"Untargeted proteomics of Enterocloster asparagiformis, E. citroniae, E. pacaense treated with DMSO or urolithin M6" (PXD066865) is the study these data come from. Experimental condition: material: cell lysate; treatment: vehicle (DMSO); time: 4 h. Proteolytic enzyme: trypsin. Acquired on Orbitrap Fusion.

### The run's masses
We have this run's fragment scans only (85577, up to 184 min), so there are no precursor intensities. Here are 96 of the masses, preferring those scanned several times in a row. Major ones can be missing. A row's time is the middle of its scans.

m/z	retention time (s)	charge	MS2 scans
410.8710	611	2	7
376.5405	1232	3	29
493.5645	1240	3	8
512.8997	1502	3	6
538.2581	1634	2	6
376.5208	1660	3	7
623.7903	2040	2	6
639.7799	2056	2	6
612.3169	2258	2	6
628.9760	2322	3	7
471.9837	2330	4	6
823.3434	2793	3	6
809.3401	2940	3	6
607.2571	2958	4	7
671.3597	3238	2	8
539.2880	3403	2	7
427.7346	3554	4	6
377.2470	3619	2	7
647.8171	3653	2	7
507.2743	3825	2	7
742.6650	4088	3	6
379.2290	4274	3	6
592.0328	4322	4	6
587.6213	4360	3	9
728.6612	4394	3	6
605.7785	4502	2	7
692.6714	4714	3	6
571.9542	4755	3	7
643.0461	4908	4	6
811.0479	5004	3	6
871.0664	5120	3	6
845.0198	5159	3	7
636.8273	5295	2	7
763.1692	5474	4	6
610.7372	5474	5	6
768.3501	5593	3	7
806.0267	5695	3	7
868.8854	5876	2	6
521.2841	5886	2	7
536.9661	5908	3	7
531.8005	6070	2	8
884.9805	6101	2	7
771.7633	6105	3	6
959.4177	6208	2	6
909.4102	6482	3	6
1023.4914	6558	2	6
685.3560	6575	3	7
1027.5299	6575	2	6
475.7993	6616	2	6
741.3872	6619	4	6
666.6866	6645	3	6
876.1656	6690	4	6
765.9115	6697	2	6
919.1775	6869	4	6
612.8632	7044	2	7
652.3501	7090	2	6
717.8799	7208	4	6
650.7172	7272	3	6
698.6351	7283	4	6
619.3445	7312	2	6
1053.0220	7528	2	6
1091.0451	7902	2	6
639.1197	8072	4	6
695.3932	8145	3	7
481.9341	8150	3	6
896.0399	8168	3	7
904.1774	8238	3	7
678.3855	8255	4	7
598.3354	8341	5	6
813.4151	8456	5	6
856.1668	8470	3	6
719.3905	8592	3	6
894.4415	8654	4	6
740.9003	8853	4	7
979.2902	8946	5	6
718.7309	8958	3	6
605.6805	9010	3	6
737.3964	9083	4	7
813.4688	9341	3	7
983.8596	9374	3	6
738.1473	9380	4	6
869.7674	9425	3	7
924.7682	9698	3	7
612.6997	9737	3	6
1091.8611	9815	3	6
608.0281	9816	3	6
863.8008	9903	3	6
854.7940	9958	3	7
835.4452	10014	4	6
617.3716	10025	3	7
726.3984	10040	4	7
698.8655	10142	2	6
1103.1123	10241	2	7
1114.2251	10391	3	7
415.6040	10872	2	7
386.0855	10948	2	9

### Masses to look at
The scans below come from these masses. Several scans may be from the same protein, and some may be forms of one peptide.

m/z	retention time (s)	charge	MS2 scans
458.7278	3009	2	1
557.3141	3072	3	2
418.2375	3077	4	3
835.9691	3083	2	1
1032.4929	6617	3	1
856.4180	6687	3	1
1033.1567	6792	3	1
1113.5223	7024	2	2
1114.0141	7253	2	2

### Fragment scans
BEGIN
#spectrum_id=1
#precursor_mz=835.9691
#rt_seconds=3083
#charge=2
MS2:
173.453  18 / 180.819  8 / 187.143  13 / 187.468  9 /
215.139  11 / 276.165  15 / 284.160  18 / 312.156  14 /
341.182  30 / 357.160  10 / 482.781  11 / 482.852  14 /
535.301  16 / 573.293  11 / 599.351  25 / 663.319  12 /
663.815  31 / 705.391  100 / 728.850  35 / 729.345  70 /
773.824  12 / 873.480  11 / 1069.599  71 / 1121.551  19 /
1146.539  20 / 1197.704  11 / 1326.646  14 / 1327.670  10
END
Peak assignments:
* 276.165 = y2
* 573.293 = y5
* 873.480 = y8
* 1069.599 = y10
* 535.301 = y10^2+
* 1197.704 = y11
* 599.351 = y11^2+
* 705.391 = y13^2+
* 341.182 = internal PDK
Call: IFPDKPVTAKPAETR at M+1 (prob. 90%)

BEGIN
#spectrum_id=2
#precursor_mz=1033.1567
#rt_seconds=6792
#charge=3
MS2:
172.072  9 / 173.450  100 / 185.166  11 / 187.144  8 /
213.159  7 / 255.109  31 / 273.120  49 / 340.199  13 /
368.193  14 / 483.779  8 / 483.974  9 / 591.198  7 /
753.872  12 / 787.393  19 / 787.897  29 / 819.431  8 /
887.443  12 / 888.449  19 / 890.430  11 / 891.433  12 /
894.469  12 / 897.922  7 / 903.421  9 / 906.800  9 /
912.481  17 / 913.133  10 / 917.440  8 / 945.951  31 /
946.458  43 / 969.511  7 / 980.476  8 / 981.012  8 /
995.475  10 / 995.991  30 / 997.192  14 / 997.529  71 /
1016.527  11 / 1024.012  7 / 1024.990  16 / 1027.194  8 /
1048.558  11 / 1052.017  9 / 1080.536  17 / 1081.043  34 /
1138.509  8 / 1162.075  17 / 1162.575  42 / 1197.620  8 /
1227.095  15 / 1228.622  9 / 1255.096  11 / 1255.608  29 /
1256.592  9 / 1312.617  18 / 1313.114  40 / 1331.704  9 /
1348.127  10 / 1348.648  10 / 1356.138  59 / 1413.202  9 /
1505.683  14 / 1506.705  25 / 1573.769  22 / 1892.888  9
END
Peak assignments:
* 888.449 = y8
* 1573.769 = y13
* 787.393 = y13^2+
* 945.951 = y16^2+
* 995.475 = y17^2+
* 1052.017 = y18^2+
* 1080.536 = y19^2+
* 1162.075 = y20^2+
* 1255.096 = y22^2+
* 1312.617 = y23^2+
* 1356.138 = y24^2+
* 172.072 = b2
* 273.120 = b3
* 255.109 = b3-H2O
* 368.193 = b4-H2O
* 1505.683 = b15-H2O
* 787.897 = y13^2+ 13C
* 946.458 = y16^2+ 13C
* 1081.043 = y19^2+ 13C
* 1162.575 = y20^2+ 13C
* 1255.608 = y22^2+ 13C
* 1313.114 = y23^2+ 13C
Call: GNTISN[+0.9840]GEYGLVSTEPC[+58.0055]WIKSNQIEAAR at M+1 (prob. 90%)

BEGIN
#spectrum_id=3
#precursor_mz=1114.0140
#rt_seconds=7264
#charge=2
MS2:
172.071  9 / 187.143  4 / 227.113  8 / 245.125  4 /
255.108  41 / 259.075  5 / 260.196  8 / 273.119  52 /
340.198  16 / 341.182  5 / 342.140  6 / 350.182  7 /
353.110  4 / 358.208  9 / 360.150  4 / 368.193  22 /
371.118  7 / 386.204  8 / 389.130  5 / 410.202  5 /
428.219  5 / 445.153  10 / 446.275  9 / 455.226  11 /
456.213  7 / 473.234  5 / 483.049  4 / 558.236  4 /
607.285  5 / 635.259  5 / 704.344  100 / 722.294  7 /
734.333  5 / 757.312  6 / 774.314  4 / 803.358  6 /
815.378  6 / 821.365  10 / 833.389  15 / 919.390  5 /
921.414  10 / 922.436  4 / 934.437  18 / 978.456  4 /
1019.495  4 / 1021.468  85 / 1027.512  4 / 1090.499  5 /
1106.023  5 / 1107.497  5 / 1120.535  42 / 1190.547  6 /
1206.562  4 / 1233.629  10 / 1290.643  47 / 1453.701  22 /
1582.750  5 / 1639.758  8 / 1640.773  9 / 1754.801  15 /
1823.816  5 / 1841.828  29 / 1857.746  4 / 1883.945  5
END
Peak assignments:
* 260.196 = y2
* 446.275 = y3
* 607.285 = y4
* 704.344 = y5
* 833.389 = y6
* 934.437 = y7
* 1021.468 = y8
* 1120.535 = y9
* 1233.629 = y10
* 1290.643 = y11
* 1453.701 = y12
* 1582.750 = y13
* 1639.758 = y14
* 1754.801 = y15
* 1841.828 = y16
* 921.414 = y16^2+
* 172.071 = b2
* 273.119 = b3
* 386.204 = b4
* 473.234 = b5
* 1107.497 = b11
* 1206.562 = b12
* 815.378 = y6-H2O
* 1823.816 = y16-H2O
* 255.108 = b3-H2O
* 368.193 = b4-H2O
* 455.226 = b5-H2O
* 456.213 = b5-NH3
* 757.312 = b8-NH3
* 919.390 = b9-H2O
* 245.125 = a3
* 358.208 = a4
* 259.075 = internal PC[+58.0055]
* 389.130 = internal SN[+0.9840]GE
* 445.153 = internal PC[+58.0055]W
* 558.236 = internal PC[+58.0055]WI
* 1640.773 = y14 13C
Call: GNTISN[+0.9840]GEYGLVSTEPC[+58.0055]WIK (prob. 90%)

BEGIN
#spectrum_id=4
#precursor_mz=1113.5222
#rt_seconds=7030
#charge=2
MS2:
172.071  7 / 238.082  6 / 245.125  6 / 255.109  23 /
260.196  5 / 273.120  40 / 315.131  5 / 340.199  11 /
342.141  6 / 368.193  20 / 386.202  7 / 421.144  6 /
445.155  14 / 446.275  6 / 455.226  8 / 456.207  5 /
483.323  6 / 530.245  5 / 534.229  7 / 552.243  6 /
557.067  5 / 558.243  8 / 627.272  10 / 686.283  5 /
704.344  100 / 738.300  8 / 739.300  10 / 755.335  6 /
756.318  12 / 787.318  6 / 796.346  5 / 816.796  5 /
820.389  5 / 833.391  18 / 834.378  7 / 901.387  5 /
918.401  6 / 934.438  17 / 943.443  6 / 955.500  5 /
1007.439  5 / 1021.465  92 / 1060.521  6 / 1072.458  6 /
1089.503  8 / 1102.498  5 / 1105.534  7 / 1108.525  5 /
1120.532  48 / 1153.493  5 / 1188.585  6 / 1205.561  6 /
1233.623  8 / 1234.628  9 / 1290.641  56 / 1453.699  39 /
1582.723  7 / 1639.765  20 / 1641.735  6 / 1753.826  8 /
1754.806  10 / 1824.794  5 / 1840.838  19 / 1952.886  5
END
Relative to scan 3, this peptide measures about 0.98 Da lighter. The peaks in common include scan 3's y7, y8, y9, y10, y11, y12, y13 and y14. Moved by the same mass: scan 3's b12 to 1205.561, y15 to 1753.826, y16 to 1840.838.
Peak assignments:
* 260.196 = y2
* 446.275 = y3
* 704.344 = y5
* 833.391 = y6
* 934.438 = y7
* 1021.465 = y8
* 1120.532 = y9
* 1233.623 = y10
* 1290.641 = y11
* 1453.699 = y12
* 1582.723 = y13
* 1639.765 = y14
* 820.389 = y14^2+
* 1753.826 = y15
* 1840.838 = y16
* 172.071 = b2
* 273.120 = b3
* 386.202 = b4
* 1205.561 = b12
* 255.109 = b3-H2O
* 368.193 = b4-H2O
* 455.226 = b5-H2O
* 456.207 = b5-NH3
* 627.272 = b7-NH3
* 755.335 = b8-H2O
* 756.318 = b8-NH3
* 918.401 = b9-H2O
* 245.125 = a3
* 445.155 = internal PC[+58.0055]W
* 1234.628 = y10 13C
Call: GNTISNGEYGLVSTEPC[+58.0055]WIK (prob. 90%)

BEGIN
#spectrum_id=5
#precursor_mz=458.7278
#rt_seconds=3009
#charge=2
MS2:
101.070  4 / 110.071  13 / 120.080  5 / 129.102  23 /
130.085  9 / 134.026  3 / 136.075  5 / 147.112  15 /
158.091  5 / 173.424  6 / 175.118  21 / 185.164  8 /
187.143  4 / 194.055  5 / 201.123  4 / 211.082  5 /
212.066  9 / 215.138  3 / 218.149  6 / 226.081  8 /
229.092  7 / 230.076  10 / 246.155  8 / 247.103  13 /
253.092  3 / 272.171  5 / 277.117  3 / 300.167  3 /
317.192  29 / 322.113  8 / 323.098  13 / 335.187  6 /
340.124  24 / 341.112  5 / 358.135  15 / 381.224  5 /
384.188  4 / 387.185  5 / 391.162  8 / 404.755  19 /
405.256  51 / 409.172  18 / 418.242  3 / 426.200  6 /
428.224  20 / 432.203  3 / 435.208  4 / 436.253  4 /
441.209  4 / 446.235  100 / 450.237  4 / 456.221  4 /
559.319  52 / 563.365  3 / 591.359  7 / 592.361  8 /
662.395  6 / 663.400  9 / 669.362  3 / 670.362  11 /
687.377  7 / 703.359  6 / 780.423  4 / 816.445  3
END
Peak assignments:
* 175.118 = y1
* 246.155 = y2
* 317.192 = y3
* 446.235 = y4
* 559.319 = y5
* 687.377 = y6
* 230.076 = b2
* 358.135 = b3
* 158.091 = y1-NH3
* 300.167 = y3-NH3
* 428.224 = y4-H2O
* 669.362 = y6-H2O
* 335.187 = y6-H2O^2+
* 212.066 = b2-H2O
* 340.124 = b3-H2O
* 341.112 = b3-NH3
* 101.070 = immonium Q
Call: [Formyl]-SNQIEAAR (prob. 65%); or S[Formyl]NQIEAAR (prob. 25%)

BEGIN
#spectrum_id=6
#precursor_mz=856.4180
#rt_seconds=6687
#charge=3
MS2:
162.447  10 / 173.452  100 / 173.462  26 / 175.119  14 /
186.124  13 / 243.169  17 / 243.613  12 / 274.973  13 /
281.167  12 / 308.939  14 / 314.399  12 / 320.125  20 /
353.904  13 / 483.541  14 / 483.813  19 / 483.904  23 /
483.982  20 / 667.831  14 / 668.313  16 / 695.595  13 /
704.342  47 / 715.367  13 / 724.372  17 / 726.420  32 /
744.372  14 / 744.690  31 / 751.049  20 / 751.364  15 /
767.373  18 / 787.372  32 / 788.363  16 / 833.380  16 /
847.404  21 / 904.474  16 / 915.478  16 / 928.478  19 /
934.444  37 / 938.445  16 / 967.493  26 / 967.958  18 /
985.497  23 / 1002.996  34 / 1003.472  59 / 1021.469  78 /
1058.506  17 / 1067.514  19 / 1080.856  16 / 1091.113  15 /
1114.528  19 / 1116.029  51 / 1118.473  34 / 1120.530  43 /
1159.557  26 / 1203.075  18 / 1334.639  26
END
Relative to scan 3, this peptide measures about 340.22 Da heavier. Shared peaks include scan 3's y5, y6, y7, y8 and y9. Shifted by that mass: scan 3's b4 to 726.420 (b7 here).
Peak assignments:
* 704.342 = y5
* 833.380 = y6
* 934.444 = y7
* 1021.469 = y8
* 1120.530 = y9
* 726.420 = b7
* 928.478 = b9
* 985.497 = b10
* 1114.528 = b11
* 1334.639 = b13
* 667.831 = b13^2+
* 724.372 = b14^2+
* 243.169 = y2-NH3
* 1003.472 = y8-H2O
* 967.493 = b10-H2O
* 715.367 = b14-H2O^2+
Call: ALRGNTISN[+0.9840]GEYGLVSTEPC[+58.0055]WIK (prob. 85%)

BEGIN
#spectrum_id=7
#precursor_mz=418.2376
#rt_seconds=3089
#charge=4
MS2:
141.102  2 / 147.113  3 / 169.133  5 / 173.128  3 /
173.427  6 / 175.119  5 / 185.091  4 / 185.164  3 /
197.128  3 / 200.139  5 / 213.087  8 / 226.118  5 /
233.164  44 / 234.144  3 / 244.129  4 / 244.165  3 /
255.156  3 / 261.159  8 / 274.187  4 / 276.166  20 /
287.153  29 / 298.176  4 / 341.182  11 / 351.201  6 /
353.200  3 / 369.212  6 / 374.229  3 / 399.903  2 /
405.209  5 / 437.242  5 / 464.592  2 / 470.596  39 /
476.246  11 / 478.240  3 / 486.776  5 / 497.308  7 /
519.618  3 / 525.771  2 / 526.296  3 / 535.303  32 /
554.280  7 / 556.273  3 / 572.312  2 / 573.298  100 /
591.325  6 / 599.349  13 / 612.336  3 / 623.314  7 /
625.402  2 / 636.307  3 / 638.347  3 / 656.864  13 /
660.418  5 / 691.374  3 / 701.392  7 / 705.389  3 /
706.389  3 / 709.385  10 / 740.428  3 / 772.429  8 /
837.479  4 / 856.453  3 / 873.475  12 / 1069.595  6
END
Peak assignments:
* 175.119 = y1
* 276.166 = y2
* 405.209 = y3
* 476.246 = y4
* 573.298 = y5
* 287.153 = y5^2+
* 701.392 = y6
* 351.201 = y6^2+
* 772.429 = y7
* 873.475 = y8
* 437.242 = y8^2+
* 486.776 = y9^2+
* 1069.595 = y10
* 535.303 = y10^2+
* 599.349 = y11^2+
* 399.903 = y11^3+
* 656.864 = y12^2+
* 705.389 = y13^2+
* 470.596 = y13^3+
* 353.200 = y13^4+
* 519.618 = y14^3+
* 261.159 = b2
* 556.273 = y5-NH3
* 856.453 = y8-NH3
* 526.296 = y10-H2O^2+
* 341.182 = b6-NH3^2+
* 233.164 = a2
* 169.133 = internal PV-CO
* 185.091 = internal PD-CO
* 197.128 = internal PV
* 200.139 = internal AK
* 213.087 = internal PD
* 244.129 = internal DK
* 298.176 = internal PVT
* 369.212 = internal PVTA
* 497.308 = internal PVTAK
* 638.347 = internal PDKPVT
Call: IFPDKPVTAKPAETR (prob. 99%)

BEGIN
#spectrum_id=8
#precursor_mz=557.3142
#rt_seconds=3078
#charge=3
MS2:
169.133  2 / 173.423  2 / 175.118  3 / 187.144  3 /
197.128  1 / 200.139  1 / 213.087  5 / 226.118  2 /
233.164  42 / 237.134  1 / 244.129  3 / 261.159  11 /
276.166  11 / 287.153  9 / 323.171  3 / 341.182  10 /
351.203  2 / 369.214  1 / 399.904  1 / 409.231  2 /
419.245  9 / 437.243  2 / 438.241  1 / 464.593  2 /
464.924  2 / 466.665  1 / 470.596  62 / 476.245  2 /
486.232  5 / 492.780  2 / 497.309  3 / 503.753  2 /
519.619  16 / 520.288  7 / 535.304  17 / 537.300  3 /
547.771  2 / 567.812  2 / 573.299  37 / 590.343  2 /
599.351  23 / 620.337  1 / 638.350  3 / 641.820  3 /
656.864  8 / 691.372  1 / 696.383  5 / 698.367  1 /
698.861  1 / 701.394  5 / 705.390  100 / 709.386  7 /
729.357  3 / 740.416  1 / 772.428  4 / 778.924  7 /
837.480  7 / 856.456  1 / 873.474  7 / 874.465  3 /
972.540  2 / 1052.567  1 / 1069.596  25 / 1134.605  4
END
The same neutral mass as scan 7, in a different charge state and at about the same time. Recurring here: scan 7's y8^2+, y10, y10^2+, y11^2+, y12^2+, y13^2+, y13^3+ and y14^3+.
Peak assignments:
* 175.118 = y1
* 276.166 = y2
* 476.245 = y4
* 573.299 = y5
* 287.153 = y5^2+
* 701.394 = y6
* 351.203 = y6^2+
* 772.428 = y7
* 873.474 = y8
* 437.243 = y8^2+
* 972.540 = y9
* 1069.596 = y10
* 535.304 = y10^2+
* 599.351 = y11^2+
* 656.864 = y12^2+
* 705.390 = y13^2+
* 470.596 = y13^3+
* 778.924 = y14^2+
* 519.619 = y14^3+
* 261.159 = b2
* 856.456 = y8-NH3
* 1052.567 = y10-NH3
* 590.343 = y11-H2O^2+
* 696.383 = y13-H2O^2+
* 341.182 = b6-NH3^2+
* 233.164 = a2
* 169.133 = internal PV-CO
* 197.128 = internal PV
* 200.139 = internal AK
* 213.087 = internal PD
* 244.129 = internal DK
* 369.214 = internal PVTA
* 497.309 = internal PVTAK
* 537.300 = internal PDKPV
* 638.350 = internal PDKPVT
Call: IFPDKPVTAKPAETR (prob. 99%)

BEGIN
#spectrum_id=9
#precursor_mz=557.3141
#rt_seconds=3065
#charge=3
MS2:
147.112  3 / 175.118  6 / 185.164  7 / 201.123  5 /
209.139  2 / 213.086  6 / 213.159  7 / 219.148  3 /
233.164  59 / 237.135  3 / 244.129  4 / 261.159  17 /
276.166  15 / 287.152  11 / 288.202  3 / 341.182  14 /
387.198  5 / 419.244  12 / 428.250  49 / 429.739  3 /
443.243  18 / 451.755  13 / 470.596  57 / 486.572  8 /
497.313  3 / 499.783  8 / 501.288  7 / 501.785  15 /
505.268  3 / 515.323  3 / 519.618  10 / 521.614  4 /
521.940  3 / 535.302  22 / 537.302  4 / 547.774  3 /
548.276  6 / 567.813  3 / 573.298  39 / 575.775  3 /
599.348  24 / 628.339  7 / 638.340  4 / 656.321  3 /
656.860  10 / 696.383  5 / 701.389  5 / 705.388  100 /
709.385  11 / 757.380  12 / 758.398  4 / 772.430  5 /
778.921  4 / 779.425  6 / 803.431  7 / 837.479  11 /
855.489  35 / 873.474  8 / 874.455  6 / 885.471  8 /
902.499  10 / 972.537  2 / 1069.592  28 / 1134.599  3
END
The same precursor as scan 8 and at about the same time. The peaks in common include that scan's y10, y10^2+, y11^2+, y12^2+, y13^2+, y13^3+, y14^2+ and y14^3+.
Peak assignments:
* 175.118 = y1
* 276.166 = y2
* 573.298 = y5
* 287.152 = y5^2+
* 701.389 = y6
* 772.430 = y7
* 873.474 = y8
* 972.537 = y9
* 1069.592 = y10
* 535.302 = y10^2+
* 599.348 = y11^2+
* 656.860 = y12^2+
* 705.388 = y13^2+
* 470.596 = y13^3+
* 778.921 = y14^2+
* 519.618 = y14^3+
* 261.159 = b2
* 387.198 = y3-H2O
* 696.383 = y13-H2O^2+
* 341.182 = b6-NH3^2+
* 233.164 = a2
* 201.123 = internal VT
* 213.086 = internal PD
* 244.129 = internal DK
* 537.302 = internal PDKPV
* 779.425 = y14^2+ 13C
Call: IFPDKPVTAKPAETR (prob. 99%)

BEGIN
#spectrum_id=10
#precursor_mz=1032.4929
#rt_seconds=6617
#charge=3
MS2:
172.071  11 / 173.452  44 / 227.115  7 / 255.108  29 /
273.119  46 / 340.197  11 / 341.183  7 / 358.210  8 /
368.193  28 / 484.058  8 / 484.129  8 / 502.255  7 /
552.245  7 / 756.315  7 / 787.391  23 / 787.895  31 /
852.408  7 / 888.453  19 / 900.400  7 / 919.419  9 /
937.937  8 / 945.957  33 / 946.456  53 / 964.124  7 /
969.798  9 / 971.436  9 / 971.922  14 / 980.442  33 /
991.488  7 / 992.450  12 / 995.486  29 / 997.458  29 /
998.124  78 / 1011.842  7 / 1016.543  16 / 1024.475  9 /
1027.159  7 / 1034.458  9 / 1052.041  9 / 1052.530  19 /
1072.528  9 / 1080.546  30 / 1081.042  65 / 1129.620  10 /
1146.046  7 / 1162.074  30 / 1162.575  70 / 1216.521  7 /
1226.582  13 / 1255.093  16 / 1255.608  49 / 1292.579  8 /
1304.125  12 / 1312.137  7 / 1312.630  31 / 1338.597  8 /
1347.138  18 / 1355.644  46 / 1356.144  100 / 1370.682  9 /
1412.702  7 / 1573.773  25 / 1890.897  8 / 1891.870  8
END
Relative to scan 4, this peptide measures about 869.43 Da heavier. Shared peaks include that scan's b2 and b3. Moved by the same mass, divided by the ion's charge: scan 4's y2 to 1129.620 (y10 here), y5 to 1573.773 (y13 here), y8 to 1890.897 (y16 here), y14^2+ to 1255.093 (y22^2+ here).
Peak assignments:
* 888.453 = y8
* 1016.543 = y9
* 1129.620 = y10
* 1573.773 = y13
* 787.391 = y13^2+
* 1890.897 = y16
* 945.957 = y16^2+
* 995.486 = y17^2+
* 1052.041 = y18^2+
* 1080.546 = y19^2+
* 1162.074 = y20^2+
* 1226.582 = y21^2+
* 1255.093 = y22^2+
* 1312.137 = y23^2+
* 1355.644 = y24^2+
* 172.071 = b2
* 273.119 = b3
* 1347.138 = y24-NH3^2+
* 255.108 = b3-H2O
* 368.193 = b4-H2O
* 756.315 = b8-NH3
* 787.895 = y13^2+ 13C
* 946.456 = y16^2+ 13C
* 1081.042 = y19^2+ 13C
* 1162.575 = y20^2+ 13C
* 1356.144 = y24^2+ 13C
Call: GNTISNGEYGLVSTEPC[+58.0055]WIKSNQIEAAR (prob. 90%)

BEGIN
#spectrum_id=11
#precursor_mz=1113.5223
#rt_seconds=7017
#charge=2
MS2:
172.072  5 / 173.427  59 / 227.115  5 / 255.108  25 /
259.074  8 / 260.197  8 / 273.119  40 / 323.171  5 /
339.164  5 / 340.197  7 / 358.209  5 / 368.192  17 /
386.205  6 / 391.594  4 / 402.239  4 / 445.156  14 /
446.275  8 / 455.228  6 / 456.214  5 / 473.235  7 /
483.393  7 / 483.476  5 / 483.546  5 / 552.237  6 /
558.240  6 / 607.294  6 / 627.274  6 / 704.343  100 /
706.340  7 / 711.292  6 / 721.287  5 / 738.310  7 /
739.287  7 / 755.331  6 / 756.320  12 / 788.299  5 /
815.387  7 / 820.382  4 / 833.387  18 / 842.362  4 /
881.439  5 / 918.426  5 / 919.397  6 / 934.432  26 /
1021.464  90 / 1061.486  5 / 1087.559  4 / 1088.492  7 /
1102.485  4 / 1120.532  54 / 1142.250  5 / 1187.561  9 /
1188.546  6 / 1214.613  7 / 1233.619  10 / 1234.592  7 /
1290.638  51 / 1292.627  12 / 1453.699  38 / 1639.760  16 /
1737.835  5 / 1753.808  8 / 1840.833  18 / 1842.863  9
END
The same precursor as scan 4 and at about the same time. Recurring here: that scan's y9, y10, y11, y12, y14, y14^2+, y15 and y16.
Peak assignments:
* 260.197 = y2
* 446.275 = y3
* 607.294 = y4
* 704.343 = y5
* 833.387 = y6
* 934.432 = y7
* 1021.464 = y8
* 1120.532 = y9
* 1233.619 = y10
* 1290.638 = y11
* 1453.699 = y12
* 1639.760 = y14
* 820.382 = y14^2+
* 1753.808 = y15
* 1840.833 = y16
* 172.072 = b2
* 273.119 = b3
* 386.205 = b4
* 473.235 = b5
* 255.108 = b3-H2O
* 368.192 = b4-H2O
* 455.228 = b5-H2O
* 456.214 = b5-NH3
* 627.274 = b7-NH3
* 755.331 = b8-H2O
* 756.320 = b8-NH3
* 1088.492 = b11-H2O
* 1187.561 = b12-H2O
* 1188.546 = b12-NH3
* 358.209 = a4
* 259.074 = internal PC[+58.0055]
* 445.156 = internal PC[+58.0055]W
* 558.240 = internal PC[+58.0055]WI
Call: GNTISNGEYGLVSTEPC[+58.0055]WIK (prob. 90%)

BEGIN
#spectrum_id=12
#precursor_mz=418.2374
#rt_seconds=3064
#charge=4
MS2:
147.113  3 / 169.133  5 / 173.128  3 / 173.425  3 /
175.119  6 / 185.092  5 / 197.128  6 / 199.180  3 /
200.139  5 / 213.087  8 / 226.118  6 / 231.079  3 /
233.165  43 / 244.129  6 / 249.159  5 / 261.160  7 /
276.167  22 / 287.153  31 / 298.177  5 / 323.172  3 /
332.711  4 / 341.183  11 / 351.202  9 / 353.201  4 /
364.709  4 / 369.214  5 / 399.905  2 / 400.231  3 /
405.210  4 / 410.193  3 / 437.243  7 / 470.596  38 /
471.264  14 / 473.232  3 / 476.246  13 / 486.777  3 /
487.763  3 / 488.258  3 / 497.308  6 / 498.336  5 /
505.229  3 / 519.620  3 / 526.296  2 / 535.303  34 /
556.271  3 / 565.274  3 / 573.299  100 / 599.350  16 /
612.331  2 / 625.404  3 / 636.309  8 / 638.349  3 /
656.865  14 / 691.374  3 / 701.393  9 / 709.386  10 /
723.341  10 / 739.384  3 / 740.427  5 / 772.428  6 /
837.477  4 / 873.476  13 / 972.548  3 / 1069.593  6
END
Same neutral mass as scan 9, at another charge and at about the same time. The peaks in common include that scan's y8, y9, y10, y10^2+, y11^2+, y12^2+, y13^3+ and y14^3+.
Peak assignments:
* 175.119 = y1
* 276.167 = y2
* 405.210 = y3
* 476.246 = y4
* 573.299 = y5
* 287.153 = y5^2+
* 701.393 = y6
* 351.202 = y6^2+
* 772.428 = y7
* 873.476 = y8
* 437.243 = y8^2+
* 972.548 = y9
* 486.777 = y9^2+
* 1069.593 = y10
* 535.303 = y10^2+
* 599.350 = y11^2+
* 399.905 = y11^3+
* 656.865 = y12^2+
* 470.596 = y13^3+
* 353.201 = y13^4+
* 519.620 = y14^3+
* 261.160 = b2
* 556.271 = y5-NH3
* 526.296 = y10-H2O^2+
* 341.183 = b6-NH3^2+
* 233.165 = a2
* 169.133 = internal PV-CO
* 185.092 = internal PD-CO
* 197.128 = internal PV
* 200.139 = internal AK
* 213.087 = internal PD
* 244.129 = internal DK
* 298.177 = internal PVT
* 369.214 = internal PVTA
* 497.308 = internal PVTAK
* 638.349 = internal PDKPVT
Call: IFPDKPVTAKPAETR (prob. 99%)

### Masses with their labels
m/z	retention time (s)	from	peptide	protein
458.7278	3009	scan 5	[Formyl]-SNQIEAAR (site uncertain)	rplP
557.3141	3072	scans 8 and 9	IFPDKPVTAKPAETR	rplP
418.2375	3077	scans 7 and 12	IFPDKPVTAKPAETR	rplP
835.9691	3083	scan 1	IFPDKPVTAKPAETR at M+1	rplP
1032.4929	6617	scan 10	GNTISNGEYGLVSTEPC[+58.0055]WIKSNQIEAAR	rplP
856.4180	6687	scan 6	ALRGNTISN[+0.9840]GEYGLVSTEPC[+58.0055]WIK	rplP
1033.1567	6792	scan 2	GNTISN[+0.9840]GEYGLVSTEPC[+58.0055]WIKSNQIEAAR at M+1	rplP
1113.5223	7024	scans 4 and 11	GNTISNGEYGLVSTEPC[+58.0055]WIK	rplP
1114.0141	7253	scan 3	GNTISN[+0.9840]GEYGLVSTEPC[+58.0055]WIK	rplP

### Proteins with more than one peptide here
- Scans 1, 2, 3, 4, 5, 6, 7, 8, 9, 10, 11 and 12: 5 peptides of Large ribosomal subunit protein uL16 (rplP, A0A3E2V8F7, Enterocloster citroniae). These scans cover residues 21-51 and 68-82 of its 145 residues.